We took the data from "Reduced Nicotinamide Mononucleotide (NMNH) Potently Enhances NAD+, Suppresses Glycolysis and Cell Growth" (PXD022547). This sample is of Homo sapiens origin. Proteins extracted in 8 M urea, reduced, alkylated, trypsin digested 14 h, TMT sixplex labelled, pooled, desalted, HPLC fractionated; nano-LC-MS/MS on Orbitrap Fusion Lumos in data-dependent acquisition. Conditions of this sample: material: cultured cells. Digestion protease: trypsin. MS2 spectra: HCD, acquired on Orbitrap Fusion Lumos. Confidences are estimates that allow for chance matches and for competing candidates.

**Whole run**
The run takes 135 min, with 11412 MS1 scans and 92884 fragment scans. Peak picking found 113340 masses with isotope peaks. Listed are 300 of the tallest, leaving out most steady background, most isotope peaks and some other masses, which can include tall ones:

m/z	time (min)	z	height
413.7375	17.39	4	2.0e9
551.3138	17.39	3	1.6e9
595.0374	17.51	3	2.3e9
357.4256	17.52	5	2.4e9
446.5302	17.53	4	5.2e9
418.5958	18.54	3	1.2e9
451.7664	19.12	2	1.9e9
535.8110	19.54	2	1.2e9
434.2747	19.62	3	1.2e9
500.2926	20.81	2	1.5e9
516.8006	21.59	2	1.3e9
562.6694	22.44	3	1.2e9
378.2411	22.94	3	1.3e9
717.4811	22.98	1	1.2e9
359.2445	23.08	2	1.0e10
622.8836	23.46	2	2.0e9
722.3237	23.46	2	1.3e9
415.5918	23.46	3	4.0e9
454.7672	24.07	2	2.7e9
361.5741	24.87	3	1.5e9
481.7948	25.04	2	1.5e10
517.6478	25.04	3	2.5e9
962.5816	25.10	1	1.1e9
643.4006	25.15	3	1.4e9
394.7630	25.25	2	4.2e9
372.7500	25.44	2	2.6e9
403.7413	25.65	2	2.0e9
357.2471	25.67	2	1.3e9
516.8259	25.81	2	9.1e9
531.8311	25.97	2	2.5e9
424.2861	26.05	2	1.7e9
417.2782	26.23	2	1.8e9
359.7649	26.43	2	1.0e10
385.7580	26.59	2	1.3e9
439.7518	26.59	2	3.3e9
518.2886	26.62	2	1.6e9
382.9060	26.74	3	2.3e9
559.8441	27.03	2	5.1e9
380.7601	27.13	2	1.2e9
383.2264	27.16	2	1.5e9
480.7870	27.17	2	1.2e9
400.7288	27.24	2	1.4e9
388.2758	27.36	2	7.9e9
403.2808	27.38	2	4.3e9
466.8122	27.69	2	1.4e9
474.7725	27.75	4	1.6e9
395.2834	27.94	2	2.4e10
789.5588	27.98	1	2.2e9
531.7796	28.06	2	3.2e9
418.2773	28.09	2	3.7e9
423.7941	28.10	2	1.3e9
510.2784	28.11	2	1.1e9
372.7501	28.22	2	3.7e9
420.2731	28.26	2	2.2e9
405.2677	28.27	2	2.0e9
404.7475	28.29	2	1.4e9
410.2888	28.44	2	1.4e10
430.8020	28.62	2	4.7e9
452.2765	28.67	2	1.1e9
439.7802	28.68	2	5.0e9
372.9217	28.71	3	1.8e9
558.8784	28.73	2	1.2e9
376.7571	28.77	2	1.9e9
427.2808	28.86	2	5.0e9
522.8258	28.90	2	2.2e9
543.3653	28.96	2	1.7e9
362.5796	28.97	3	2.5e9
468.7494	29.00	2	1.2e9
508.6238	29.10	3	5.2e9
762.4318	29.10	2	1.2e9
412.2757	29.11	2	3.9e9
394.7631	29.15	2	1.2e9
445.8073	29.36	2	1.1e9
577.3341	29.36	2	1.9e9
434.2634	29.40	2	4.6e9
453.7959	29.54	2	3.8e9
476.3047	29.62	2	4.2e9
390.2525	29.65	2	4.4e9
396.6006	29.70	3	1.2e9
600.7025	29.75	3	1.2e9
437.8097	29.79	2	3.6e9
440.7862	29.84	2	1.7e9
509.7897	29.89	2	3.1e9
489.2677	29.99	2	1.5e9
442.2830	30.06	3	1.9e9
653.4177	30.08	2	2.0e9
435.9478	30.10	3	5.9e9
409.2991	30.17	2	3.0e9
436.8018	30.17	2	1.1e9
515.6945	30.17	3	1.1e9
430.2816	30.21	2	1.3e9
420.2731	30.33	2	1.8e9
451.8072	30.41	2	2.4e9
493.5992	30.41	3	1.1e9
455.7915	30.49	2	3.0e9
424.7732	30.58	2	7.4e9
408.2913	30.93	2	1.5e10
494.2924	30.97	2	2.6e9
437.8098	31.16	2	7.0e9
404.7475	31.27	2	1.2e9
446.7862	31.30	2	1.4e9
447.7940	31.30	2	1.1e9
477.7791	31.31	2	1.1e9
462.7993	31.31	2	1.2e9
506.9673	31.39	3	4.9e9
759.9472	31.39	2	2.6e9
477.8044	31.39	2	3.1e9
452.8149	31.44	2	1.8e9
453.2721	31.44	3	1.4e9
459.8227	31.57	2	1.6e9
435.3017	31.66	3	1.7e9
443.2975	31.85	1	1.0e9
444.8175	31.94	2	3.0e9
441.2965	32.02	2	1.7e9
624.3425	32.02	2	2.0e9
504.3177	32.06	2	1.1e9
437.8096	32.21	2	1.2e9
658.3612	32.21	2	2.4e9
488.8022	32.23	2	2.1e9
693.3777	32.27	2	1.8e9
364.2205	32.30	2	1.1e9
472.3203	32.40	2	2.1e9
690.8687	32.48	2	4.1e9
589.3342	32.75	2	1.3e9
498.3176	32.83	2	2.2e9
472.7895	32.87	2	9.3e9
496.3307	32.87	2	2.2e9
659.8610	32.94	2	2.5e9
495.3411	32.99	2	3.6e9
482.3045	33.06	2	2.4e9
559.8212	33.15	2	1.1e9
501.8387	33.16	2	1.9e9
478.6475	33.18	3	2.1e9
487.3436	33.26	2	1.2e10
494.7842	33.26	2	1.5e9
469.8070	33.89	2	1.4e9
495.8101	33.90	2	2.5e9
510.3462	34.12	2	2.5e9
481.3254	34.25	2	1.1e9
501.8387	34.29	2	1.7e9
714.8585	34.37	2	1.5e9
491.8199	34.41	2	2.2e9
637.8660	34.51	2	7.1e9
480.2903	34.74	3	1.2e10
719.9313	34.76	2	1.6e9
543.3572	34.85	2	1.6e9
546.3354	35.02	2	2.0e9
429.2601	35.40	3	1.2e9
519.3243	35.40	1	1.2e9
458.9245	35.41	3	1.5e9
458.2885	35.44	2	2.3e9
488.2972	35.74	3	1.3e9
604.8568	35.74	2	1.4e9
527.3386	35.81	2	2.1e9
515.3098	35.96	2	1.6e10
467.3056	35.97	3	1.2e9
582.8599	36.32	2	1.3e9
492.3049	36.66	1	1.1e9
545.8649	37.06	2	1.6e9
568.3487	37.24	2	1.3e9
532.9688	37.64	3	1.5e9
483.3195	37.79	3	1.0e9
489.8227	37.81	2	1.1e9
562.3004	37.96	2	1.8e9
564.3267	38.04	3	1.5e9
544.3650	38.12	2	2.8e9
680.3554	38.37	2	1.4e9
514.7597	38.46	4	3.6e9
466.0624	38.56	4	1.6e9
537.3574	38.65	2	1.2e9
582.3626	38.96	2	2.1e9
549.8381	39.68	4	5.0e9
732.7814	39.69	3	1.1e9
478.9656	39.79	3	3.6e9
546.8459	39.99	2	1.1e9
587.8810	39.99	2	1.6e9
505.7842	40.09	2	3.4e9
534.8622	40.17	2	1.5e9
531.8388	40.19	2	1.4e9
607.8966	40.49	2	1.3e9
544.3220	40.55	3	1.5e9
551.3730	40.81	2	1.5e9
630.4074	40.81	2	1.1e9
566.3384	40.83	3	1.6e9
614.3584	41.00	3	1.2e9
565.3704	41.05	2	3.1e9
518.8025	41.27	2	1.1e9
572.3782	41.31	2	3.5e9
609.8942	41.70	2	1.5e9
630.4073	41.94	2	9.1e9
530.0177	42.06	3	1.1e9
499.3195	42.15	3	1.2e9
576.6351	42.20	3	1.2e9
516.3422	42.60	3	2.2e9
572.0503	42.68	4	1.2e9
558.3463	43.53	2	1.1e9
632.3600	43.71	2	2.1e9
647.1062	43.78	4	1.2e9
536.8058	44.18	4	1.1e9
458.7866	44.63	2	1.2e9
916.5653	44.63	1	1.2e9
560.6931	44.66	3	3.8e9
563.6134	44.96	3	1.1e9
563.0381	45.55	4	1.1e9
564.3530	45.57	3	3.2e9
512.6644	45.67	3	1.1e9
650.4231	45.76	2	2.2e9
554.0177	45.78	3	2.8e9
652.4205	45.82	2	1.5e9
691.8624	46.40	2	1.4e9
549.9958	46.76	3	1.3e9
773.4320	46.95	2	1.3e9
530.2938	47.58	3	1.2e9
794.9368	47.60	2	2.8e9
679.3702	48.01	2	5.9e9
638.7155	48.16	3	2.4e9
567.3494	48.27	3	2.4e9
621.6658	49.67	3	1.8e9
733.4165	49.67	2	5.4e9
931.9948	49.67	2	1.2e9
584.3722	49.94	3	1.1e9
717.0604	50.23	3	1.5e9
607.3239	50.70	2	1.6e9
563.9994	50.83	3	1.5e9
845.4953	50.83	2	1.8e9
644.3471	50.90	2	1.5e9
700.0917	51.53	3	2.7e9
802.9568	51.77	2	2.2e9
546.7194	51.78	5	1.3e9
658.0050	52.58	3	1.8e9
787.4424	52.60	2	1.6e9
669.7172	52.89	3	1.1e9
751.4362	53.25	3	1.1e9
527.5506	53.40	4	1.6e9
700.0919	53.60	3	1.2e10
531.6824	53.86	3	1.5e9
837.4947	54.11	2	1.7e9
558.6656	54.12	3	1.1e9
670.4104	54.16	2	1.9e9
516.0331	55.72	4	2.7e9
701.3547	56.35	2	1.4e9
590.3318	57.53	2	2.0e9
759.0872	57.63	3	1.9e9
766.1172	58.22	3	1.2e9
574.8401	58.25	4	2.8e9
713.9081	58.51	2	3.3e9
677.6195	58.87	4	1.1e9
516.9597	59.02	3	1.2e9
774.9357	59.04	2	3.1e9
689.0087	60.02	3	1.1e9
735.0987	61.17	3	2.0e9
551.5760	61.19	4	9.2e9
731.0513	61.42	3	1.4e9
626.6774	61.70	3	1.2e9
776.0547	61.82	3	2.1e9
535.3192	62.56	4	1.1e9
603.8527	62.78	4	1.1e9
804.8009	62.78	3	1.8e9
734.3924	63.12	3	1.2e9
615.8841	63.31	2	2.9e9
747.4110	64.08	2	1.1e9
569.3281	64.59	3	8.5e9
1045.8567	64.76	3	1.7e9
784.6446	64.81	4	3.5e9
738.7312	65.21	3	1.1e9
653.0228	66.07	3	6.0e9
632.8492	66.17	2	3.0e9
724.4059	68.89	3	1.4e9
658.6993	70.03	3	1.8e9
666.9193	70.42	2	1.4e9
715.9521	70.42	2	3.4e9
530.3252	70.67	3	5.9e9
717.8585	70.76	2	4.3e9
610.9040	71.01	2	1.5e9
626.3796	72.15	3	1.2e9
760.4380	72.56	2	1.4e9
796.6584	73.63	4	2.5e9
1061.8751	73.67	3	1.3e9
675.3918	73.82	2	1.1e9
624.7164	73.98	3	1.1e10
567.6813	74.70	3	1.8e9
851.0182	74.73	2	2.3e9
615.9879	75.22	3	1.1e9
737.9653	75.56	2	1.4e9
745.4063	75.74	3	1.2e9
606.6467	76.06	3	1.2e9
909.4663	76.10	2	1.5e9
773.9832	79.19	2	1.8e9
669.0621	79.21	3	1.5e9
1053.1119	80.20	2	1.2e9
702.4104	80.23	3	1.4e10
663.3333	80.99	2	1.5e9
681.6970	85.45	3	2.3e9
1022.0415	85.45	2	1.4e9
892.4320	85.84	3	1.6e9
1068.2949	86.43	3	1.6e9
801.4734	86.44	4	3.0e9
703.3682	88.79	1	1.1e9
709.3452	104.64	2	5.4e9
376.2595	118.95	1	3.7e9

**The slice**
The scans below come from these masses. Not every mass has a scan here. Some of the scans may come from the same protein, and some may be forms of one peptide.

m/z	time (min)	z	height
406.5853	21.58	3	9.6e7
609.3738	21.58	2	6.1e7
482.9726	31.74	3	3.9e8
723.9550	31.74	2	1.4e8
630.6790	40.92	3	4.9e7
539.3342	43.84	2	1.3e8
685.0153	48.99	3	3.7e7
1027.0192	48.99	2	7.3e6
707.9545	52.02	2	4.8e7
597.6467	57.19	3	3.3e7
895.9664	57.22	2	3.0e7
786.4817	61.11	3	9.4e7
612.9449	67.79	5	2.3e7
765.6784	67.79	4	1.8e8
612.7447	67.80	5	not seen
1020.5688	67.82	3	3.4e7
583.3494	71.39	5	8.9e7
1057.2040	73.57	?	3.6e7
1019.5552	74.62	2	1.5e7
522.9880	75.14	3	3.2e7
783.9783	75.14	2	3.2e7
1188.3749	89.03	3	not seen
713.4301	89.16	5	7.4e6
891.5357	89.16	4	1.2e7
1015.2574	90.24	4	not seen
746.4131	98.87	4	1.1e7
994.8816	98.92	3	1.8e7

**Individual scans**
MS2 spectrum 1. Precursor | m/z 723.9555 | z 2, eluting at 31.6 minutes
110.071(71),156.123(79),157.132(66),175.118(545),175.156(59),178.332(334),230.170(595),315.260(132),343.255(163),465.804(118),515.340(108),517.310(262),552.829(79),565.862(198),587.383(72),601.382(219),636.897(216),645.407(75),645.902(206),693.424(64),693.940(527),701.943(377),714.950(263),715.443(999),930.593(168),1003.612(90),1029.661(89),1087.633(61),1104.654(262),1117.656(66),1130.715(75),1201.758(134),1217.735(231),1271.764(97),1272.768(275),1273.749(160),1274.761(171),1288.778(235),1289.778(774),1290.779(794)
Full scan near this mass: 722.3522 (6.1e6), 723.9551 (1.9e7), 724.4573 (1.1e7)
Call: [TMT6plex]-LTK[TMT6plex]EVTAAR
Posterior probability: 99%
From: Pre-mRNA-processing factor 19 (PRPF19, Q9UMS4)
Fragment matches: 175.118 = y1 +R; 517.310 = y5; 1003.612 = y7 +K[TMT6plex]E; 1104.654 = y8 +T; 552.829 = y8^2; 343.255 = b1 +[TMT6plex]-L; 930.593 = b4 +TK[TMT6plex]E; 465.804 = b4^2; 1029.661 = b5 +V; 515.340 = b5^2; 1130.715 = b6 +T; 565.862 = b6^2; 1201.758 = b7 +A; 601.382 = b7^2; 1272.768 = b8 +A; 636.897 = b8^2; 1087.633 = y8-NH3; 315.260 = a1; 714.950 = precursor-H2O^2; 715.443 = precursor-NH3^2; 230.170 = cleaved tag

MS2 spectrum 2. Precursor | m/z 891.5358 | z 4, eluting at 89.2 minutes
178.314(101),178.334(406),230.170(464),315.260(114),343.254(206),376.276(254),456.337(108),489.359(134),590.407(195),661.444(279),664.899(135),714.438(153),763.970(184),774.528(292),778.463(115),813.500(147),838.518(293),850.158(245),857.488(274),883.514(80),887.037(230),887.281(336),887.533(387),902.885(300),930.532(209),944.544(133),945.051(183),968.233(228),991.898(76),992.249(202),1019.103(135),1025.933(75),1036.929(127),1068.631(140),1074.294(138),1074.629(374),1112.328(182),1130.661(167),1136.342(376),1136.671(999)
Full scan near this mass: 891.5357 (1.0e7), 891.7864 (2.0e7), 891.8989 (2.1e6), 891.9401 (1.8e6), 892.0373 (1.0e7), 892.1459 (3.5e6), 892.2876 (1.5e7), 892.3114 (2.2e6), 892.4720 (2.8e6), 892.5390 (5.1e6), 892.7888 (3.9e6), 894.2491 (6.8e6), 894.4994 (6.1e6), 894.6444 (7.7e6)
Call: [TMT6plex]-ILTGGADK[TMT6plex]NVVVFDK[TMT6plex]SSEQILATLK[TMT6plex]
Posterior probability: 99%
From: Pre-mRNA-processing factor 19 (PRPF19, Q9UMS4)
Fragment matches: 376.276 = y1 +K[TMT6plex]; 489.359 = y2 +L; 590.407 = y3 +T; 661.444 = y4 +A; 774.528 = y5 +L; 838.518 = y11^2; 1019.103 = y14^2 +VFD; 1068.631 = y15^2 +V; 902.885 = y18^3 +K[TMT6plex]NV; 1074.294 = y24^3; 343.254 = b1 +[TMT6plex]-I; 456.337 = b2 +L; 857.488 = b7; 664.899 = b9^2 +K[TMT6plex]N; 714.438 = b10^2 +V; 763.970 = b11^2 +V; 813.500 = b12^2 +V; 887.037 = b13^2 +F; 944.544 = b14^2 +D; 850.158 = b18^3; 930.532 = b20^3 +QI; 968.233 = b21^3 +L; 315.260 = a1; 887.281 = precursor-NH3^4; 230.170 = cleaved tag; 887.533 = precursor-NH3^4 13C; 945.051 = b14^2 13C; 1074.629 = y24^3 13C

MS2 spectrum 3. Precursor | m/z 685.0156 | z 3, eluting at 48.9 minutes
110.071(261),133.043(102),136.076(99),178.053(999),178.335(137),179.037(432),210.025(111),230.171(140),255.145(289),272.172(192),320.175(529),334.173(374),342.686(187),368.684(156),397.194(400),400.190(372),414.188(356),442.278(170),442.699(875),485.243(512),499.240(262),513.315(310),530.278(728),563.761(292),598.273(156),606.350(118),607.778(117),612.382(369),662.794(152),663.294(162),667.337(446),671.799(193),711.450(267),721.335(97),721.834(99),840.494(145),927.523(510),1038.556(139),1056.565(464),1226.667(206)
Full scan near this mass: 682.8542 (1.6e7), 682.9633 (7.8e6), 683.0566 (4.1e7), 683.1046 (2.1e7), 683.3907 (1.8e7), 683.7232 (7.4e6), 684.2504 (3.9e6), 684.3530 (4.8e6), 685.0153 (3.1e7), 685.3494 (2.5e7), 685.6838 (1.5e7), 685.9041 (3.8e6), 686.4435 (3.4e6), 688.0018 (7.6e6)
Call: [TMT6plex]-GQDHC[Carbamidomethyl]GIESEVVAGIPR
Posterior probability: 99%
From: Cathepsin B (CTSB, P07858)
Fragment matches: 272.172 = y2 +PR; 442.278 = y4 +GI; 513.315 = y5 +A; 612.382 = y6 +V; 711.450 = y7 +V; 840.494 = y8 +E; 927.523 = y9 +S; 1056.565 = y10 +E; 1226.667 = y12 +GI; 530.278 = b3 +[TMT6plex]-GQD; 667.337 = b4 +H; 334.173 = b4^2; 414.188 = b5^2 +C[Carbamidomethyl]; 442.699 = b6^2 +G; 499.240 = b7^2 +I; 563.761 = b8^2 +E; 671.799 = b10^2 +SE; 721.335 = b11^2 +V; 255.145 = y2-NH3; 1038.556 = y10-H2O; 598.273 = b9-H2O^2; 662.794 = b10-H2O^2; 110.071 = imm(H); 133.043 = imm(C(cam)); 230.171 = cleaved tag; 663.294 = b10-H2O^2 13C; 721.834 = b11^2 13C

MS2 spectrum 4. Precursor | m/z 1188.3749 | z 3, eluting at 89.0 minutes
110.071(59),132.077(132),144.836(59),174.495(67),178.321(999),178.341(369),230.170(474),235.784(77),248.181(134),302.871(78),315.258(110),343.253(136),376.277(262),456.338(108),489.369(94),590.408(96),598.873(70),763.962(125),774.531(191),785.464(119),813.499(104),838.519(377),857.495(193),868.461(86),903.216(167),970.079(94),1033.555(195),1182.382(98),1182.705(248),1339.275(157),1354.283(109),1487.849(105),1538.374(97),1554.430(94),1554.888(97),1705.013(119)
Same neutral mass as scan 2, in a different charge state and at about the same time. The peaks in common include scan 2's b7, b11^2, b12^2, y1, y2, y3, y5 and y11^2.
Call: [TMT6plex]-ILTGGADK[TMT6plex]NVVVFDK[TMT6plex]SSEQILATLK[TMT6plex]
Posterior probability: 90%
From: Pre-mRNA-processing factor 19 (PRPF19, Q9UMS4)
Fragment matches: 376.277 = y1 +K[TMT6plex]; 489.369 = y2 +L; 590.408 = y3 +T; 774.531 = y5 +LA; 838.519 = y11^2; 343.253 = b1 +[TMT6plex]-I; 456.338 = b2 +L; 857.495 = b7; 763.962 = b11^2; 813.499 = b12^2 +V; 598.873 = b8-H2O^2; 315.258 = a1; 1182.382 = precursor-H2O^3; 1182.705 = precursor-NH3^3; 230.170 = cleaved tag

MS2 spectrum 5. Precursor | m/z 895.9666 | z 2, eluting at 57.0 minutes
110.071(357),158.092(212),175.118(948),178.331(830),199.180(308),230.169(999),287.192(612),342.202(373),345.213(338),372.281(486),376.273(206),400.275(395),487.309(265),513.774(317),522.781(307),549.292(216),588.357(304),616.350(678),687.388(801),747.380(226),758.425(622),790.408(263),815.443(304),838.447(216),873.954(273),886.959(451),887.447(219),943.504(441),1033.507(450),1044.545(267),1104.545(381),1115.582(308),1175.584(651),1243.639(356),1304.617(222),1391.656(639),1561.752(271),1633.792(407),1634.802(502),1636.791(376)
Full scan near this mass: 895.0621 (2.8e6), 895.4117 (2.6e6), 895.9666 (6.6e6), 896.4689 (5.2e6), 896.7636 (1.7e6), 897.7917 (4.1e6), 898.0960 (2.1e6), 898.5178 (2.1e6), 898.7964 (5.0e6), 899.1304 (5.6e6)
Call: [TMT6plex]-GLSEAAGQTAQMLER
Posterior probability: 99%
From: Chromosome-associated kinesin KIF4A (KIF4A, O95239)
Fragment matches: 175.118 = y1 +R; 747.380 = y6; 1033.507 = y9 +GQT; 1104.545 = y10 +A; 1175.584 = y11 +A; 1304.617 = y12 +E; 1391.656 = y13 +S; 287.192 = b1 +[TMT6plex]-G; 400.275 = b2 +L; 487.309 = b3 +S; 616.350 = b4 +E; 687.388 = b5 +A; 758.425 = b6 +A; 815.443 = b7 +G; 943.504 = b8 +Q; 1044.545 = b9 +T; 1115.582 = b10 +A; 1243.639 = b11 +Q; 158.092 = y1-NH3; 372.281 = a2; 588.357 = a4; 886.959 = precursor-H2O^2; 887.447 = precursor-NH3^2; 230.169 = cleaved tag

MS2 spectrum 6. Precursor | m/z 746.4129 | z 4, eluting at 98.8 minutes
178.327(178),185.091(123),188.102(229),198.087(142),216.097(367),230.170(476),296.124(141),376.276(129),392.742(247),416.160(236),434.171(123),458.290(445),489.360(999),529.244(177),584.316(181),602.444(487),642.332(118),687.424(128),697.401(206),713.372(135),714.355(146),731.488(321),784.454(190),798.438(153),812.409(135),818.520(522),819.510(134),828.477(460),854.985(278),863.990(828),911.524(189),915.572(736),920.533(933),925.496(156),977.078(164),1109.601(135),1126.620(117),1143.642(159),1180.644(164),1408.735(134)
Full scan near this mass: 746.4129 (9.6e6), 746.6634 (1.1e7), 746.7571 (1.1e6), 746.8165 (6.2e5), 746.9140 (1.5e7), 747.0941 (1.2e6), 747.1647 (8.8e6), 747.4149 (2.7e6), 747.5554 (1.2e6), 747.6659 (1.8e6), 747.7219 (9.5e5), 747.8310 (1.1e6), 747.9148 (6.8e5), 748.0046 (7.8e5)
Call: NTMSLLAANNLLAGLRGEPMPSELK[TMT6plex]L
Posterior probability: 99%
From: Glyoxylate reductase/hydroxypyruvate reductase (GRHPR, Q9UBQ7)
Fragment matches: 489.360 = y2 +K[TMT6plex]L; 602.444 = y3 +L; 731.488 = y4 +E; 818.520 = y5 +S; 915.572 = y6 +P; 458.290 = y6^2; 828.477 = y13^2; 863.990 = y14^2 +A; 920.533 = y15^2 +L; 977.078 = y16^2 +L; 216.097 = b2 +NT; 434.171 = b4 +MS; 854.985 = y14-H2O^2; 911.524 = y15-H2O^2; 198.087 = b2-H2O; 416.160 = b4-H2O; 529.244 = b5-H2O; 642.332 = b6-H2O; 713.372 = b7-H2O; 714.355 = b7-NH3; 188.102 = a2; 185.091 = internal PS; 687.424 = internal SELK[TMT6plex]; 230.170 = cleaved tag

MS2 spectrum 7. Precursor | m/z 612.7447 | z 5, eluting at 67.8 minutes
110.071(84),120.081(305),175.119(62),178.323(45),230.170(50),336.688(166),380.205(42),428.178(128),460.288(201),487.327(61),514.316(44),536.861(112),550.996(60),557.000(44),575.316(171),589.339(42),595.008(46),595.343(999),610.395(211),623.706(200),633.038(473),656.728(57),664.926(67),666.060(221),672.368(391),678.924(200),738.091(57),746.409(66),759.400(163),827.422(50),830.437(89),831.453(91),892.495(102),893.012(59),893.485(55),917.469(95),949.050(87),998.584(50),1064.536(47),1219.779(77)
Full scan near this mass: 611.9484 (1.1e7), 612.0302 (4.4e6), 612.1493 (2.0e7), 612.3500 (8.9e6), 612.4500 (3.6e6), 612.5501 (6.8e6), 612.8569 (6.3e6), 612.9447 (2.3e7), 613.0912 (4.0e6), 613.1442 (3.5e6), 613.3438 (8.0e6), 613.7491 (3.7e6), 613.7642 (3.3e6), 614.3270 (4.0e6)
Call: [TMT6plex]-K[TMT6plex]VTSVVFHPSQDLVFSASPDATIR
Posterior probability: 99%
From: Pre-mRNA-processing factor 19 (PRPF19, Q9UMS4)
Fragment matches: 175.119 = y1 +R; 460.288 = y4 +ATI; 575.316 = y5 +D; 672.368 = y6 +P; 336.688 = y6^2; 759.400 = y7 +S; 380.205 = y7^2; 830.437 = y8 +A; 917.469 = y9 +S; 1064.536 = y10 +F; 487.327 = b5^2; 536.861 = b6^2 +V; 1219.779 = b7 +F; 610.395 = b7^2; 678.924 = b8^2 +H; 514.316 = b10^3 +PS; 557.000 = b11^3 +Q; 595.343 = b12^3 +D; 949.050 = b13^2 +L; 633.038 = b13^3; 998.584 = b14^2 +V; 666.060 = b14^3; 428.178 = internal PSQD; 110.071 = imm(H); 120.081 = imm(F); 230.170 = cleaved tag

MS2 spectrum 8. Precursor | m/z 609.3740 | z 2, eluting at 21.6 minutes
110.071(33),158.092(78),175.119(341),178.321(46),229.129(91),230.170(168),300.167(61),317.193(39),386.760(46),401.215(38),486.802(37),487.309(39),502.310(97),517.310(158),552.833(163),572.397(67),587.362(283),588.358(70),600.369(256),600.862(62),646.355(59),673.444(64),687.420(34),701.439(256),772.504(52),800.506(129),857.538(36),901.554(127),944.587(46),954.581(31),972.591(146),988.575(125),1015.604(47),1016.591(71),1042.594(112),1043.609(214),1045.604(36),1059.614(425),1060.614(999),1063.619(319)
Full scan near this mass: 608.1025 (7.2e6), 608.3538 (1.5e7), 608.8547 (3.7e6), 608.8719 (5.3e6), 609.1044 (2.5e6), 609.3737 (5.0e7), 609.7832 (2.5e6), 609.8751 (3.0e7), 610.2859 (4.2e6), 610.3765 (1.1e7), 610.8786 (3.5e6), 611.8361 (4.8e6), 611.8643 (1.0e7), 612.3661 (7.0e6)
Against scan 1, the neutral mass is about 229.16 Da lighter. Recurring here: scan 1's y1, y5 and y8^2. Moved by the same mass, divided by the ion's charge: that scan's b4 to 701.439, b5 to 800.506, b6 to 901.554, b7 to 972.591, b7^2 to 486.802.
Call: LTK[TMT6plex]EVTAAR
Posterior probability: 99%
From: Pre-mRNA-processing factor 19 (PRPF19, Q9UMS4)
Fragment matches: 175.119 = y1 +R; 317.193 = y3 +AA; 517.310 = y5 +VT; 646.355 = y6 +E; 502.310 = y7^2 +K[TMT6plex]; 552.833 = y8^2 +T; 572.397 = b3 +LTK[TMT6plex]; 701.439 = b4 +E; 800.506 = b5 +V; 901.554 = b6 +T; 972.591 = b7 +A; 486.802 = b7^2; 158.092 = y1-NH3; 229.129 = y2-NH3; 300.167 = y3-NH3; 401.215 = y4-NH3; 954.581 = b7-H2O; 673.444 = a4; 600.369 = precursor-H2O^2; 600.862 = precursor-NH3^2; 487.309 = internal K[TMT6plex]E; 588.358 = internal TK[TMT6plex]E; 687.420 = internal TK[TMT6plex]EV; 230.170 = cleaved tag

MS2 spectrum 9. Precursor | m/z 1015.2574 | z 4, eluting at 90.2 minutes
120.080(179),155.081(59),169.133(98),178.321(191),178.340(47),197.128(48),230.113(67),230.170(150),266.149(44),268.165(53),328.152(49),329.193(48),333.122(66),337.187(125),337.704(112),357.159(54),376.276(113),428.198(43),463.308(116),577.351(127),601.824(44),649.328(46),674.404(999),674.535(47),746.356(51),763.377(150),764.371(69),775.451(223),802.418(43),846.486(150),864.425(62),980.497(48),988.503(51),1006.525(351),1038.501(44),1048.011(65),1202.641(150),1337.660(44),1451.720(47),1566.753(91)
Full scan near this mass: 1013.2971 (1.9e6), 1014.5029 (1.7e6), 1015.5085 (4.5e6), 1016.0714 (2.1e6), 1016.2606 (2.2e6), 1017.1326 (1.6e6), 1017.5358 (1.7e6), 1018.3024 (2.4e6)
Call: TQDSEGSFK[TMT6plex]LEDPTEVTPGLSFFNPVC[Carbamidomethyl]ATPNSK[TMT6plex]
Posterior probability: 90%
From: Chromosome-associated kinesin KIF4A (KIF4A, O95239) (or a close relative)
Fragment matches: 376.276 = y1 +K[TMT6plex]; 463.308 = y2 +S; 577.351 = y3 +N; 674.404 = y4 +P; 337.704 = y4^2; 775.451 = y5 +T; 846.486 = y6 +A; 1006.525 = y7 +C[Carbamidomethyl]; 1202.641 = y9 +PV; 601.824 = y9^2; 230.113 = b2 +TQ; 1451.720 = b11; 1566.753 = b12 +D; 329.193 = y4-NH3^2; 988.503 = y7-H2O; 1038.501 = b17-H2O^2; 155.081 = internal PG; 169.133 = internal PV-CO; 197.128 = internal PV; 268.165 = internal PGL; 328.152 = internal PTE; 333.122 = internal C[Carbamidomethyl]AT; 357.159 = internal PVC[Carbamidomethyl]; 428.198 = internal PVC[Carbamidomethyl]A; 120.080 = imm(F); 230.170 = cleaved tag

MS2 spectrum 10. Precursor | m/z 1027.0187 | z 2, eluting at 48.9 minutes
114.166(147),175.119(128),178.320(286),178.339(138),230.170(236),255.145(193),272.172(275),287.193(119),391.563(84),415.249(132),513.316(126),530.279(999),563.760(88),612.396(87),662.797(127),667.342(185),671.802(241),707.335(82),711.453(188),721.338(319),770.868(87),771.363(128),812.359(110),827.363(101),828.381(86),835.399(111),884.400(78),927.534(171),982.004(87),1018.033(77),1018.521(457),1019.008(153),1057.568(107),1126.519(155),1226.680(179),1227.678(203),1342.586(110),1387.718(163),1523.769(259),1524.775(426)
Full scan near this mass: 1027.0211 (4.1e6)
Same neutral mass as scan 3, at another charge and at about the same time. Recurring here: scan 3's b8^2, b10^2, b11^2, y2, y5, y7, y9 and y12.
Call: [TMT6plex]-GQDHC[Carbamidomethyl]GIESEVVAGIPR
Posterior probability: 99%
From: Cathepsin B (CTSB, P07858)
Fragment matches: 175.119 = y1 +R; 272.172 = y2 +P; 513.316 = y5 +AGI; 711.453 = y7 +VV; 927.534 = y9 +SE; 1226.680 = y12 +GIE; 1523.769 = y14 +HC[Carbamidomethyl]; 287.193 = b1 +[TMT6plex]-G; 415.249 = b2 +Q; 530.279 = b3 +D; 667.342 = b4 +H; 827.363 = b5 +C[Carbamidomethyl]; 884.400 = b6 +G; 1126.519 = b8 +IE; 563.760 = b8^2; 1342.586 = b10 +SE; 671.802 = b10^2; 721.338 = b11^2 +V; 770.868 = b12^2 +V; 255.145 = y2-NH3; 662.797 = b10-H2O^2; 1018.521 = precursor-NH3^2; 230.170 = cleaved tag; 771.363 = b12^2 13C; 1227.678 = y12 13C; 1524.775 = y14 13C

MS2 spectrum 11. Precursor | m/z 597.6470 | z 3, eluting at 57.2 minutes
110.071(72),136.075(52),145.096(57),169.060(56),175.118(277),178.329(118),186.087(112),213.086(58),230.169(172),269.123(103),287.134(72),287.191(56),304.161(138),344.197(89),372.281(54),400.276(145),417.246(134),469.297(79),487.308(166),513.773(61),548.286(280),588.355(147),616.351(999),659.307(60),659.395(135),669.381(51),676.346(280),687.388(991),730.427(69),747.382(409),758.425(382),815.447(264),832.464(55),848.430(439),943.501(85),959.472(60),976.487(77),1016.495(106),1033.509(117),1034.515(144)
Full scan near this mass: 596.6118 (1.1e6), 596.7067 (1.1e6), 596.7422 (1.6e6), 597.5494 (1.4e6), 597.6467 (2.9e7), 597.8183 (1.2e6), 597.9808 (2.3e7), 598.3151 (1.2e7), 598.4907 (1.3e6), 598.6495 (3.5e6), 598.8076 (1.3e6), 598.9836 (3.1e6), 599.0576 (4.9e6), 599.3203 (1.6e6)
The same neutral mass as scan 5, at another charge and at about the same time. Shared peaks include scan 5's b4, b5, b6, b7, b8, y1, y6 and y9.
Call: [TMT6plex]-GLSEAAGQTAQMLER
Posterior probability: 99%
From: Chromosome-associated kinesin KIF4A (KIF4A, O95239)
Fragment matches: 175.118 = y1 +R; 304.161 = y2 +E; 417.246 = y3 +L; 548.286 = y4 +M; 676.346 = y5 +Q; 747.382 = y6 +A; 848.430 = y7 +T; 976.487 = y8 +Q; 1033.509 = y9 +G; 287.191 = b1 +[TMT6plex]-G; 400.276 = b2 +L; 487.308 = b3 +S; 616.351 = b4 +E; 687.388 = b5 +A; 758.425 = b6 +A; 815.447 = b7 +G; 943.501 = b8 +Q; 287.134 = y2-NH3; 469.297 = b3-H2O; 669.381 = b5-H2O; 372.281 = a2; 588.355 = a4; 659.395 = a5; 730.427 = a6; 186.087 = internal GQ; 230.169 = cleaved tag; 1034.515 = y9 13C

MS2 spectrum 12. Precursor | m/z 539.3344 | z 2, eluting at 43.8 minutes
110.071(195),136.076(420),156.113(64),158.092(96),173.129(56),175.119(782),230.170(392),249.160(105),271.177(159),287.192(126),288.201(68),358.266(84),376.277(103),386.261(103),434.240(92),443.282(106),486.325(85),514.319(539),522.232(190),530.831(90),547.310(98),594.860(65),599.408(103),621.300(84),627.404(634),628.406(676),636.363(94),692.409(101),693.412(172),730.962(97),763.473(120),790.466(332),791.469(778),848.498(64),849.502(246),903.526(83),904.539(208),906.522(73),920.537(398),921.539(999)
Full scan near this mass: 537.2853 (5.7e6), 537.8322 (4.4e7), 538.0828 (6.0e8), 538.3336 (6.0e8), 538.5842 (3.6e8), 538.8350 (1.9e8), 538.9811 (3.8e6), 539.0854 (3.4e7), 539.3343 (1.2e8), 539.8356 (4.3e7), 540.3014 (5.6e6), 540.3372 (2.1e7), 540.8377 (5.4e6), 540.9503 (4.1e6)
Call: [TMT6plex]-GVGAIYIR
Posterior probability: 99%
From: Cysteine desulfurase (NFS1, Q9Y697)
Fragment matches: 175.119 = y1 +R; 288.201 = y2 +I; 692.409 = y6; 287.192 = b1 +[TMT6plex]-G; 386.261 = b2 +V; 443.282 = b3 +G; 514.319 = b4 +A; 627.404 = b5 +I; 790.466 = b6 +Y; 158.092 = y1-NH3; 271.177 = y2-NH3; 434.240 = y3-NH3; 358.266 = a2; 486.325 = a4; 599.408 = a5; 136.076 = imm(Y); 230.170 = cleaved tag

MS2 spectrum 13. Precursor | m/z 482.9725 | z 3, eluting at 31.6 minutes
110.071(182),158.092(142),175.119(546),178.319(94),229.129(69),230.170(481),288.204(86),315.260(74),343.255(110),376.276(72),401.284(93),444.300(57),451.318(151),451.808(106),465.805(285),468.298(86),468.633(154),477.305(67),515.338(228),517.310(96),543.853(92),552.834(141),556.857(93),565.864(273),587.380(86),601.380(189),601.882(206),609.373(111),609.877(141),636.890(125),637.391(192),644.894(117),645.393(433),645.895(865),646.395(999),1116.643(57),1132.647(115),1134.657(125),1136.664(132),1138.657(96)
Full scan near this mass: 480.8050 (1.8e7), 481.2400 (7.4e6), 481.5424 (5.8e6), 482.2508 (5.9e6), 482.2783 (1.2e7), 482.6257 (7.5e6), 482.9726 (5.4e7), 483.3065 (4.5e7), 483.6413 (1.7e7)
The same neutral mass as scan 1, in a different charge state and at about the same time. Recurring here: scan 1's b1, b4^2, b5^2, b6^2, b7^2, y1, y5 and y8^2.
Call: [TMT6plex]-LTK[TMT6plex]EVTAAR
Posterior probability: 99%
From: Pre-mRNA-processing factor 19 (PRPF19, Q9UMS4)
Fragment matches: 175.119 = y1 +R; 517.310 = y5; 552.834 = y8^2 +TK[TMT6plex]E; 343.255 = b1 +[TMT6plex]-L; 444.300 = b2 +T; 401.284 = b3^2 +K[TMT6plex]; 465.805 = b4^2 +E; 515.338 = b5^2 +V; 565.864 = b6^2 +T; 601.380 = b7^2 +A; 158.092 = y1-NH3; 229.129 = y2-NH3; 556.857 = b6-H2O^2; 315.260 = a1; 230.170 = cleaved tag; 601.882 = b7^2 13C

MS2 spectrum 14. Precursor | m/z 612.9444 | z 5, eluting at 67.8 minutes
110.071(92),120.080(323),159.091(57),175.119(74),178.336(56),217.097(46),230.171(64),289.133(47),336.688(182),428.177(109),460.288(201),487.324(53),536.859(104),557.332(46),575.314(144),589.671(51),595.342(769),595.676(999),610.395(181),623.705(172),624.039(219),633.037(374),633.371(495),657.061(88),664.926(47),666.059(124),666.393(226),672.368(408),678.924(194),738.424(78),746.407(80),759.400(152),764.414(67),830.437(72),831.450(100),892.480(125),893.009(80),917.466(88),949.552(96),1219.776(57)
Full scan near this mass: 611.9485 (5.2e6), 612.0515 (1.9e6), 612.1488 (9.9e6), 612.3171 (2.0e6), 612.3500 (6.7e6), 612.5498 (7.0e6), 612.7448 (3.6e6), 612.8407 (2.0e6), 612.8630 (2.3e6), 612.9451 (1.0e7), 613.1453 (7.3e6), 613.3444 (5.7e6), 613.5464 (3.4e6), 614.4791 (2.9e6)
Call: [TMT6plex]-K[TMT6plex]VTSVVFHPSQDLVFSASPDATIR picked at isotope +1
Posterior probability: 98%
From: Pre-mRNA-processing factor 19 (PRPF19, Q9UMS4)
Fragment matches: 175.119 = y1 +R; 460.288 = y4 +ATI; 575.314 = y5 +D; 672.368 = y6 +P; 336.688 = y6^2; 759.400 = y7 +S; 830.437 = y8 +A; 917.466 = y9 +S; 487.324 = b5^2; 536.859 = b6^2 +V; 1219.776 = b7 +F; 610.395 = b7^2; 678.924 = b8^2 +H; 595.342 = b12^3; 633.037 = b13^3 +L; 666.059 = b14^3 +V; 428.177 = internal PSQD; 110.071 = imm(H); 120.080 = imm(F); 230.171 = cleaved tag; 595.676 = b12^3 13C; 633.371 = b13^3 13C; 666.393 = b14^3 13C

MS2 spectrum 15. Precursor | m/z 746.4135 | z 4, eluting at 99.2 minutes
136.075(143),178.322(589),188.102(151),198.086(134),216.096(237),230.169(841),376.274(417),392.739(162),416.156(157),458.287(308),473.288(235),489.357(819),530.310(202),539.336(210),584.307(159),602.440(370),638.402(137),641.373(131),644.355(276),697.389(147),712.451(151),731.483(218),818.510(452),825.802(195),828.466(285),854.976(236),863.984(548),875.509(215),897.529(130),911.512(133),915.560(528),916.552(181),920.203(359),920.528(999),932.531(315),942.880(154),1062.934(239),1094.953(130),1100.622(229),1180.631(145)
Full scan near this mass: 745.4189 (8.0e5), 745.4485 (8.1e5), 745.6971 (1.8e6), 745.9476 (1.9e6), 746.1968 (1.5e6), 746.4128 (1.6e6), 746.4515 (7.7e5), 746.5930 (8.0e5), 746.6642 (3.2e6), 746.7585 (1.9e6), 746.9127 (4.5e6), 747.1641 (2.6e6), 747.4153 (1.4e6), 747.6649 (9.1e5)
The same precursor as scan 6 and at about the same time. Recurring here: scan 6's y3, y4, y5, y6, y6^2, y13^2, y14^2 and y15^2.
Call: NTMSLLAANNLLAGLRGEPMPSELK[TMT6plex]L
Posterior probability: 90%
From: Glyoxylate reductase/hydroxypyruvate reductase (GRHPR, Q9UBQ7)
Fragment matches: 489.357 = y2 +K[TMT6plex]L; 602.440 = y3 +L; 731.483 = y4 +E; 818.510 = y5 +S; 915.560 = y6 +P; 458.287 = y6^2; 828.466 = y13^2; 863.984 = y14^2 +A; 920.528 = y15^2 +L; 216.096 = b2 +NT; 854.976 = y14-H2O^2; 198.086 = b2-H2O; 416.156 = b4-H2O; 188.102 = a2; 230.169 = cleaved tag

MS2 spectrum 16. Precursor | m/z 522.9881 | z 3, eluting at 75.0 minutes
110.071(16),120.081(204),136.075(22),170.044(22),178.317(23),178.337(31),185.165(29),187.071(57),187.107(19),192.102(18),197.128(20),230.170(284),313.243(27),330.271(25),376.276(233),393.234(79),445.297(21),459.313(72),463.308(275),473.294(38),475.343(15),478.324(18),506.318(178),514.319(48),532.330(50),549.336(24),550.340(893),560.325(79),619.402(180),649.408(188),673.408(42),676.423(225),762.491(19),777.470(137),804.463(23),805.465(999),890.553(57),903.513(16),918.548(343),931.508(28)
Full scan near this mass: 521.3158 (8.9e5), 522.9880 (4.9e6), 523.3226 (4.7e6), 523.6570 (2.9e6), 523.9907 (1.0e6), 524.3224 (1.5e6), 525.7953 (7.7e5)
Call: [TMT6plex]-YLIGELVSSK[TMT6plex]
Posterior probability: 99%
From: Chromosome-associated kinesin KIF4A (KIF4A, O95239) (or a close relative)
Fragment matches: 376.276 = y1 +K[TMT6plex]; 463.308 = y2 +S; 550.340 = y3 +S; 649.408 = y4 +V; 762.491 = y5 +L; 393.234 = b1 +[TMT6plex]-Y; 506.318 = b2 +L; 619.402 = b3 +I; 676.423 = b4 +G; 805.465 = b5 +E; 918.548 = b6 +L; 445.297 = y2-H2O; 532.330 = y3-H2O; 478.324 = a2; 777.470 = a5; 890.553 = a6; 187.071 = internal GE; 187.107 = internal VS; 136.075 = imm(Y); 230.170 = cleaved tag

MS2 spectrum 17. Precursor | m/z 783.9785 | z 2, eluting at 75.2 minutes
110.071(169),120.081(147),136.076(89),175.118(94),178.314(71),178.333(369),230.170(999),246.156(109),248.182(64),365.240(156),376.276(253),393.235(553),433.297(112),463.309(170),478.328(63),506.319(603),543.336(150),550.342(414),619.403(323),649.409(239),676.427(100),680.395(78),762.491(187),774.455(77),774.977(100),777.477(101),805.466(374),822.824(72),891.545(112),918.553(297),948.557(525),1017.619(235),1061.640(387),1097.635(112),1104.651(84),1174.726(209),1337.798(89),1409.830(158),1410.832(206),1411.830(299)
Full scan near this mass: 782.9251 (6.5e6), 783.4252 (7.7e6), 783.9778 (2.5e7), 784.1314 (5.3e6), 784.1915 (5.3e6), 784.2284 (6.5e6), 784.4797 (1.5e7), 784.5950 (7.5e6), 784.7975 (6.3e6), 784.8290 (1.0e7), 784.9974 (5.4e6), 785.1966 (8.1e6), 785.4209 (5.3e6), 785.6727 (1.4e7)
The same neutral mass as scan 16, at another charge and at about the same time. The peaks in common include that scan's b4, b5, b6, y1, y2, y3, y4 and y5.
Call: [TMT6plex]-YLIGELVSSK[TMT6plex]
Posterior probability: 99%
From: Chromosome-associated kinesin KIF4A (KIF4A, O95239) (or a close relative)
Fragment matches: 376.276 = y1 +K[TMT6plex]; 463.309 = y2 +S; 550.342 = y3 +S; 649.409 = y4 +V; 762.491 = y5 +L; 891.545 = y6 +E; 948.557 = y7 +G; 1061.640 = y8 +I; 1174.726 = y9 +L; 393.235 = b1 +[TMT6plex]-Y; 506.319 = b2 +L; 619.403 = b3 +I; 676.427 = b4 +G; 805.466 = b5 +E; 918.553 = b6 +L; 1017.619 = b7 +V; 1104.651 = b8 +S; 365.240 = a1; 478.328 = a2; 777.477 = a5; 774.977 = precursor-H2O^2; 136.076 = imm(Y); 230.170 = cleaved tag

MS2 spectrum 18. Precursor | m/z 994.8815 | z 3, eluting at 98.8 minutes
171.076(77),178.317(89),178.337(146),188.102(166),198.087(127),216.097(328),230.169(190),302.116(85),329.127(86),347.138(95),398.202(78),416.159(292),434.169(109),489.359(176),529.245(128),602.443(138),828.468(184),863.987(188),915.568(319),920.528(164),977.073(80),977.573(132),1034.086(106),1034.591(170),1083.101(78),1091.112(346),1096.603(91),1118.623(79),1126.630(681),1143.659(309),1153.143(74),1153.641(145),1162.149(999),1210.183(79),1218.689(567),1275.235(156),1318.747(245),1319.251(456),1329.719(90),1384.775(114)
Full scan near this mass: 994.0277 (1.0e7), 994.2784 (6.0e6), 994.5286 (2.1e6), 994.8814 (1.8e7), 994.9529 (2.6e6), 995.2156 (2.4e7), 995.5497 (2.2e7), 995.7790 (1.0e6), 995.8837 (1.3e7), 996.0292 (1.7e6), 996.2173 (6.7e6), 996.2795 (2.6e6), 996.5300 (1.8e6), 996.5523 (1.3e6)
The same neutral mass as scan 6, in a different charge state and at about the same time. The peaks in common include scan 6's b4, y2, y3, y6, y13^2, y14^2, y15^2 and y16^2.
Call: NTMSLLAANNLLAGLRGEPMPSELK[TMT6plex]L
Posterior probability: 99%
From: Glyoxylate reductase/hydroxypyruvate reductase (GRHPR, Q9UBQ7)
Fragment matches: 489.359 = y2 +K[TMT6plex]L; 602.443 = y3 +L; 915.568 = y6 +PSE; 1143.659 = y8 +PM; 1329.719 = y10 +GE; 828.468 = y13^2 +GLR; 863.987 = y14^2 +A; 920.528 = y15^2 +L; 977.073 = y16^2 +L; 1034.086 = y17^2 +N; 1091.112 = y18^2 +N; 1126.630 = y19^2 +A; 1162.149 = y20^2 +A; 1218.689 = y21^2 +L; 1275.235 = y22^2 +L; 1318.747 = y23^2 +S; 216.097 = b2 +NT; 347.138 = b3 +M; 434.169 = b4 +S; 1153.143 = y20-H2O^2; 1153.641 = y20-NH3^2; 1210.183 = y21-NH3^2; 198.087 = b2-H2O; 329.127 = b3-H2O; 416.159 = b4-H2O; 529.245 = b5-H2O; 188.102 = a2; 230.169 = cleaved tag; 977.573 = y16^2 13C; 1034.591 = y17^2 13C; 1319.251 = y23^2 13C

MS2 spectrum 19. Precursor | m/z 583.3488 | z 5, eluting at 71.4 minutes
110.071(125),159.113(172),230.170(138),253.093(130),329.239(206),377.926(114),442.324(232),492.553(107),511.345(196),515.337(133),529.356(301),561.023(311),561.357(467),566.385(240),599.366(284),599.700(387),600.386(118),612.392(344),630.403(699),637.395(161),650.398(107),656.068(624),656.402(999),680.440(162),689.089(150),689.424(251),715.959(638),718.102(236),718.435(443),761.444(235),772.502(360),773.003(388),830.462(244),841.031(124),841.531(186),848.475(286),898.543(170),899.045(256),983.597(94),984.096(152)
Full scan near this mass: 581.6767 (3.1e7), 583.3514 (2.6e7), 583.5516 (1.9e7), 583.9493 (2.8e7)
Call: [TMT6plex]-VISTMSVGIDHLALDEIK[TMT6plex]K[TMT6plex]R
Posterior probability: 99%
From: Glyoxylate reductase/hydroxypyruvate reductase (GRHPR, Q9UBQ7)
Fragment matches: 566.385 = y5^2; 377.926 = y5^3; 680.440 = y7^2 +LD; 715.959 = y8^2 +A; 772.502 = y9^2 +L; 515.337 = y9^3; 841.031 = y10^2 +H; 561.023 = y10^3; 898.543 = y11^2 +D; 599.366 = y11^3; 983.597 = y13^2 +GI; 656.068 = y13^3; 689.089 = y14^3 +V; 718.102 = y15^3 +S; 329.239 = b1 +[TMT6plex]-V; 442.324 = b2 +I; 529.356 = b3 +S; 630.403 = b4 +T; 761.444 = b5 +M; 848.475 = b6 +S; 511.345 = b3-H2O; 612.392 = b4-H2O; 830.462 = b6-H2O; 253.093 = internal DH; 110.071 = imm(H); 230.170 = cleaved tag; 561.357 = y10^3 13C; 599.700 = y11^3 13C; 656.402 = y13^3 13C; 689.424 = y14^3 13C; 718.435 = y15^3 13C; 773.003 = y9^2 13C; 841.531 = y10^2 13C; 899.045 = y11^2 13C; 984.096 = y13^2 13C

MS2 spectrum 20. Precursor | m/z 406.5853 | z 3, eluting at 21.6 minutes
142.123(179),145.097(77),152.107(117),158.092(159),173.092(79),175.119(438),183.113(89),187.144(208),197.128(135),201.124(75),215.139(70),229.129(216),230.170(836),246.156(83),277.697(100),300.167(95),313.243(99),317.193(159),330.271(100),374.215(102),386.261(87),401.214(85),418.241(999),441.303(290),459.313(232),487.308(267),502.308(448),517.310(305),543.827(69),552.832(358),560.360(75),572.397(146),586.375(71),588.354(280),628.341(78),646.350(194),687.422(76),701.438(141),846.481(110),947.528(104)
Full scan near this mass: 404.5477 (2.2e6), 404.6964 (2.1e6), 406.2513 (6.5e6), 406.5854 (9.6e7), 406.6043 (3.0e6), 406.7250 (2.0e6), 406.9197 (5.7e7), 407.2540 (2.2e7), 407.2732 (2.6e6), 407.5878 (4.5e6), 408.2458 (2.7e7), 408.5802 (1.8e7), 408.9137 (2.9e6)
Same neutral mass as scan 8, in a different charge state and at about the same time. Shared peaks include scan 8's b3, b4, y1, y3, y5, y6, y7^2 and y8^2.
Call: LTK[TMT6plex]EVTAAR
Posterior probability: 99%
From: Pre-mRNA-processing factor 19 (PRPF19, Q9UMS4)
Fragment matches: 175.119 = y1 +R; 246.156 = y2 +A; 317.193 = y3 +A; 418.241 = y4 +T; 517.310 = y5 +V; 646.350 = y6 +E; 502.308 = y7^2 +K[TMT6plex]; 552.832 = y8^2 +T; 215.139 = b2 +LT; 572.397 = b3 +K[TMT6plex]; 701.438 = b4 +E; 158.092 = y1-NH3; 229.129 = y2-NH3; 300.167 = y3-NH3; 401.214 = y4-NH3; 628.341 = y6-H2O; 543.827 = y8-H2O^2; 197.128 = b2-H2O; 277.697 = b3-H2O^2; 187.144 = a2; 145.097 = internal TA-CO; 173.092 = internal TA; 183.113 = internal VT-H2O; 201.124 = internal VT; 441.303 = internal TK[TMT6plex]-H2O; 459.313 = internal TK[TMT6plex]; 487.308 = internal K[TMT6plex]E; 586.375 = internal K[TMT6plex]EV; 588.354 = internal TK[TMT6plex]E; 687.422 = internal TK[TMT6plex]EV; 230.170 = cleaved tag

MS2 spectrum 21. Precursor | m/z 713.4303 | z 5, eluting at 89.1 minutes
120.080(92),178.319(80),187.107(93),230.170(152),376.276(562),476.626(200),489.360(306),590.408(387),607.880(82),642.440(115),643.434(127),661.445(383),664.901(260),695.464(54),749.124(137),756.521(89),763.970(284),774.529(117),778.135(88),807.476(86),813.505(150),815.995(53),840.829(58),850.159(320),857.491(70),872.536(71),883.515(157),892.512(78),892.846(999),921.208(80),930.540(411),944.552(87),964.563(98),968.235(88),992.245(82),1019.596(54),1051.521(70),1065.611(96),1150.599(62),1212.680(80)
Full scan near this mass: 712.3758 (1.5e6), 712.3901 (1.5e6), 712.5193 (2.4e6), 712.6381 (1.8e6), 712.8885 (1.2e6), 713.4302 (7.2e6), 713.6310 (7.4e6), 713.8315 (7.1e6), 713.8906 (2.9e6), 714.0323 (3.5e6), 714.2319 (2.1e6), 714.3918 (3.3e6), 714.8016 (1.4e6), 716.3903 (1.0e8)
The same neutral mass as scan 2, in a different charge state and at about the same time. Shared peaks include scan 2's b18^3, b20^3, b21^3, y1, y2, y3, y4 and y5.
Call: [TMT6plex]-ILTGGADK[TMT6plex]NVVVFDK[TMT6plex]SSEQILATLK[TMT6plex]
Posterior probability: 99%
From: Pre-mRNA-processing factor 19 (PRPF19, Q9UMS4)
Fragment matches: 376.276 = y1 +K[TMT6plex]; 489.360 = y2 +L; 590.408 = y3 +T; 661.445 = y4 +A; 774.529 = y5 +L; 857.491 = b7; 607.880 = b8^2 +K[TMT6plex]; 664.901 = b9^2 +N; 763.970 = b11^2 +VV; 813.505 = b12^2 +V; 944.552 = b14^2 +FD; 749.124 = b15^3 +K[TMT6plex]; 778.135 = b16^3 +S; 850.159 = b18^3 +SE; 892.846 = b19^3 +Q; 930.540 = b20^3 +I; 968.235 = b21^3 +L; 643.434 = y4-H2O; 756.521 = y5-H2O; 120.080 = imm(F); 230.170 = cleaved tag

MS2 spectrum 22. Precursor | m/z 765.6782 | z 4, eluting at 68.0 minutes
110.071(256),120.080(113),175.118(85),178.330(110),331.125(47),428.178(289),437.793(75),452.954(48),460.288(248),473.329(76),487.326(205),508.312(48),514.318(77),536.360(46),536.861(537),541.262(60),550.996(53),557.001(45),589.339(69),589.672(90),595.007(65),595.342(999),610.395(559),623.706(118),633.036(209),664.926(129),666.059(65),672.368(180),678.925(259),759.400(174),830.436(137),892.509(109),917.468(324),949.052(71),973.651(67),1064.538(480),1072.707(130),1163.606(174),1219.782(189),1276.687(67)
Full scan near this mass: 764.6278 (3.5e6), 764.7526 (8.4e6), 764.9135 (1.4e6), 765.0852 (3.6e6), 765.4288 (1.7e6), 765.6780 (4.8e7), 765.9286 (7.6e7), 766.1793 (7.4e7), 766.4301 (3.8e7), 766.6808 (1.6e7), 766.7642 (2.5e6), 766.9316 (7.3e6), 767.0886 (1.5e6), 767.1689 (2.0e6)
Same neutral mass as scan 7, at another charge and at about the same time. The peaks in common include scan 7's b14^3, y1, y4, y6, y7, y8, y9 and y10.
Call: [TMT6plex]-K[TMT6plex]VTSVVFHPSQDLVFSASPDATIR
Posterior probability: 99%
From: Pre-mRNA-processing factor 19 (PRPF19, Q9UMS4)
Fragment matches: 175.118 = y1 +R; 460.288 = y4 +ATI; 672.368 = y6 +PD; 759.400 = y7 +S; 830.436 = y8 +A; 917.468 = y9 +S; 1064.538 = y10 +F; 1163.606 = y11 +V; 1276.687 = y12 +L; 437.793 = b4^2; 973.651 = b5 +V; 487.326 = b5^2; 1072.707 = b6 +V; 536.861 = b6^2; 1219.782 = b7 +F; 610.395 = b7^2; 678.925 = b8^2 +H; 452.954 = b8^3; 514.318 = b10^3 +PS; 557.001 = b11^3 +Q; 892.509 = b12^2 +D; 595.342 = b12^3; 949.052 = b13^2 +L; 633.036 = b13^3; 666.059 = b14^3 +V; 331.125 = internal SQD; 428.178 = internal PSQD; 541.262 = internal PSQDL; 110.071 = imm(H); 120.080 = imm(F)

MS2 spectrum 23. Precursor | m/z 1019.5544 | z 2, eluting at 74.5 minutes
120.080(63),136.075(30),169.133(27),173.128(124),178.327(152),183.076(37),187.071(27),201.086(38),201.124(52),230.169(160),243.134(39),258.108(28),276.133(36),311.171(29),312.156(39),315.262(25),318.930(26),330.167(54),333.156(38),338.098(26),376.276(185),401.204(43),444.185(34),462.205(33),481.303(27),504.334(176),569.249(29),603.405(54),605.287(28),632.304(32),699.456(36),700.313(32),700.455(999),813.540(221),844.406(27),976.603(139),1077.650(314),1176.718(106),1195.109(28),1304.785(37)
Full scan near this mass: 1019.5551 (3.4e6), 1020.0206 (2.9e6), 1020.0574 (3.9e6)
Call: SLEAEGFQVTYLPVQK[TMT6plex]
Posterior probability: 99%
From: Cysteine desulfurase (NFS1, Q9Y697)
Fragment matches: 376.276 = y1 +K[TMT6plex]; 504.334 = y2 +Q; 603.405 = y3 +V; 700.455 = y4 +P; 813.540 = y5 +L; 976.603 = y6 +Y; 1077.650 = y7 +T; 1176.718 = y8 +V; 1304.785 = y9 +Q; 201.124 = b2 +SL; 330.167 = b3 +E; 401.204 = b4 +A; 312.156 = b3-H2O; 173.128 = a2; 183.076 = internal EA-H2O; 187.071 = internal EG; 201.086 = internal EA; 243.134 = internal LE; 258.108 = internal AEG; 276.133 = internal FQ; 333.156 = internal GFQ; 120.080 = imm(F); 136.075 = imm(Y); 230.169 = cleaved tag

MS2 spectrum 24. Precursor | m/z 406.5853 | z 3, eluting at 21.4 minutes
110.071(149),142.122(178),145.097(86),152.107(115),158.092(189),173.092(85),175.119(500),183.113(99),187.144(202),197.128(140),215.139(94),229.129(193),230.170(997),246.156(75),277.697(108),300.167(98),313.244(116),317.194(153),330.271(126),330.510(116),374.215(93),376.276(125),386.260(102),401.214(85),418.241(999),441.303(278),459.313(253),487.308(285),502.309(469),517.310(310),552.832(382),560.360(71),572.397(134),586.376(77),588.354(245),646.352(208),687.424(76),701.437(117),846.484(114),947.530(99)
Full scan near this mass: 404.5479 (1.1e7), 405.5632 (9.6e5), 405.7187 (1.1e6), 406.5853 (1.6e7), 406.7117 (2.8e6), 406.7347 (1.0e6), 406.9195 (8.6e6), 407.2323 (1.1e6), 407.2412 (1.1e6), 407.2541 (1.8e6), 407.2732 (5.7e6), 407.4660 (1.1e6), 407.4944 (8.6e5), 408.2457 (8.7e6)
Same precursor as scan 20 and at about the same time. Shared peaks include scan 20's y1, y2, y3, y4, y5, y6, y7^2 and y8^2.
Call: LTK[TMT6plex]EVTAAR
Posterior probability: 99%
From: Pre-mRNA-processing factor 19 (PRPF19, Q9UMS4)
Fragment matches: 175.119 = y1 +R; 246.156 = y2 +A; 317.194 = y3 +A; 418.241 = y4 +T; 517.310 = y5 +V; 646.352 = y6 +E; 502.309 = y7^2 +K[TMT6plex]; 552.832 = y8^2 +T; 215.139 = b2 +LT; 572.397 = b3 +K[TMT6plex]; 701.437 = b4 +E; 158.092 = y1-NH3; 229.129 = y2-NH3; 300.167 = y3-NH3; 401.214 = y4-NH3; 197.128 = b2-H2O; 277.697 = b3-H2O^2; 187.144 = a2; 145.097 = internal TA-CO; 173.092 = internal TA; 441.303 = internal TK[TMT6plex]-H2O; 459.313 = internal TK[TMT6plex]; 487.308 = internal K[TMT6plex]E; 586.376 = internal K[TMT6plex]EV; 588.354 = internal TK[TMT6plex]E; 687.424 = internal TK[TMT6plex]EV; 230.170 = cleaved tag

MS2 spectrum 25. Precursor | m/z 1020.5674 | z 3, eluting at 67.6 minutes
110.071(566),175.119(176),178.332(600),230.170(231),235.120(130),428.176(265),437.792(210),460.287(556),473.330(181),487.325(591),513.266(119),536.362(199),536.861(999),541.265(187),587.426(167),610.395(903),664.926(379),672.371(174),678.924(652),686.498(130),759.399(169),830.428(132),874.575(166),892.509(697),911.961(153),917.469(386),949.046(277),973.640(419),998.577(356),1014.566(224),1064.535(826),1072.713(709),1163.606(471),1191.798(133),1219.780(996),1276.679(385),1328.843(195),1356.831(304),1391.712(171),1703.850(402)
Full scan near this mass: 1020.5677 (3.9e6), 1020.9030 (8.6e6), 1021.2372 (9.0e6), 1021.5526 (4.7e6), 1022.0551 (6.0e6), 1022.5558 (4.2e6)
Same neutral mass as scan 22, in a different charge state and at about the same time. Recurring here: scan 22's y4, y6, y7, y8, y9, y10, y11 and y12.
Call: [TMT6plex]-K[TMT6plex]VTSVVFHPSQDLVFSASPDATIR
Posterior probability: 99%
From: Pre-mRNA-processing factor 19 (PRPF19, Q9UMS4)
Fragment matches: 175.119 = y1 +R; 460.287 = y4 +ATI; 672.371 = y6 +PD; 759.399 = y7 +S; 830.428 = y8 +A; 917.469 = y9 +S; 1064.535 = y10 +F; 1163.606 = y11 +V; 1276.679 = y12 +L; 1391.712 = y13 +D; 1703.850 = y16 +PSQ; 587.426 = b1 +[TMT6plex]-K[TMT6plex]; 686.498 = b2 +V; 874.575 = b4 +TS; 437.792 = b4^2; 973.640 = b5 +V; 487.325 = b5^2; 1072.713 = b6 +V; 536.861 = b6^2; 1219.780 = b7 +F; 610.395 = b7^2; 1356.831 = b8 +H; 678.924 = b8^2; 892.509 = b12^2; 949.046 = b13^2 +L; 998.577 = b14^2 +V; 911.961 = y17-H2O^2; 1328.843 = a8; 1014.566 = precursor-H2O^3; 235.120 = internal HP; 428.176 = internal PSQD; 541.265 = internal PSQDL; 110.071 = imm(H); 230.170 = cleaved tag

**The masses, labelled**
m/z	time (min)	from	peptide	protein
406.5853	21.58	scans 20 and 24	LTK[TMT6plex]EVTAAR	PRPF19
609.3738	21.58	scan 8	LTK[TMT6plex]EVTAAR	PRPF19
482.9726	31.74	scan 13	[TMT6plex]-LTK[TMT6plex]EVTAAR	PRPF19
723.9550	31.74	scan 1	[TMT6plex]-LTK[TMT6plex]EVTAAR	PRPF19
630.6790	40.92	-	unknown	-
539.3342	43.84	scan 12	[TMT6plex]-GVGAIYIR	NFS1
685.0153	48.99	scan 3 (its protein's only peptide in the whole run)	[TMT6plex]-GQDHC[Carbamidomethyl]GIESEVVAGIPR	CTSB (rests on one peptide)
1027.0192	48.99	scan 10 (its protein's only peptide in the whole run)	[TMT6plex]-GQDHC[Carbamidomethyl]GIESEVVAGIPR	CTSB (rests on one peptide)
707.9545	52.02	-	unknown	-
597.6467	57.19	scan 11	[TMT6plex]-GLSEAAGQTAQMLER	KIF4A
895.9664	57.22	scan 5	[TMT6plex]-GLSEAAGQTAQMLER	KIF4A
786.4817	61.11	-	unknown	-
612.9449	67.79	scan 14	[TMT6plex]-K[TMT6plex]VTSVVFHPSQDLVFSASPDATIR picked at isotope +1	PRPF19
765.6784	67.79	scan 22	[TMT6plex]-K[TMT6plex]VTSVVFHPSQDLVFSASPDATIR	PRPF19
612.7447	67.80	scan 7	[TMT6plex]-K[TMT6plex]VTSVVFHPSQDLVFSASPDATIR	PRPF19
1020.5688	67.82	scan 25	[TMT6plex]-K[TMT6plex]VTSVVFHPSQDLVFSASPDATIR	PRPF19
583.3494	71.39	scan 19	[TMT6plex]-VISTMSVGIDHLALDEIK[TMT6plex]K[TMT6plex]R	GRHPR
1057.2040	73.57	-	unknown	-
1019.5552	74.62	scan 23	SLEAEGFQVTYLPVQK[TMT6plex]	NFS1
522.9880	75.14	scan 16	[TMT6plex]-YLIGELVSSK[TMT6plex]	KIF4A (or a close relative)
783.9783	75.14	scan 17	[TMT6plex]-YLIGELVSSK[TMT6plex]	KIF4A (or a close relative)
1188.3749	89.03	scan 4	[TMT6plex]-ILTGGADK[TMT6plex]NVVVFDK[TMT6plex]SSEQILATLK[TMT6plex]	PRPF19
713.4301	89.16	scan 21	[TMT6plex]-ILTGGADK[TMT6plex]NVVVFDK[TMT6plex]SSEQILATLK[TMT6plex]	PRPF19
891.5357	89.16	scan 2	[TMT6plex]-ILTGGADK[TMT6plex]NVVVFDK[TMT6plex]SSEQILATLK[TMT6plex]	PRPF19
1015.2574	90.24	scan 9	TQDSEGSFK[TMT6plex]LEDPTEVTPGLSFFNPVC[Carbamidomethyl]ATPNSK[TMT6plex]	KIF4A (or a close relative)
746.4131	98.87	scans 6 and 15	NTMSLLAANNLLAGLRGEPMPSELK[TMT6plex]L	GRHPR
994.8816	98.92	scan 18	NTMSLLAANNLLAGLRGEPMPSELK[TMT6plex]L	GRHPR

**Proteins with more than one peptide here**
- Scans 1, 2, 4, 7, 8, 13, 14, 20, 21, 22, 24 and 25: 3 peptides of Pre-mRNA-processing factor 19 (PRPF19, Q9UMS4). These scans cover residues 120-128, 237-261 and 266-289 of its 504 residues.
- Scans 5, 9, 11, 16 and 17: 3 peptides of Chromosome-associated kinesin KIF4A (KIF4A, O95239). These scans cover residues 405-419, 869-878 and 1133-1165 of its 1232 residues. 2 of the peptides could also come from a close relative.
- Scans 6, 15, 18 and 19: 2 peptides of Glyoxylate reductase/hydroxypyruvate reductase (GRHPR, Q9UBQ7). These scans cover residues 77-96 and 303-328 of its 328 residues.
- Scans 12 and 23: 2 peptides of Cysteine desulfurase (NFS1, Q9Y697). These scans cover residues 165-180 and 264-271 of its 457 residues.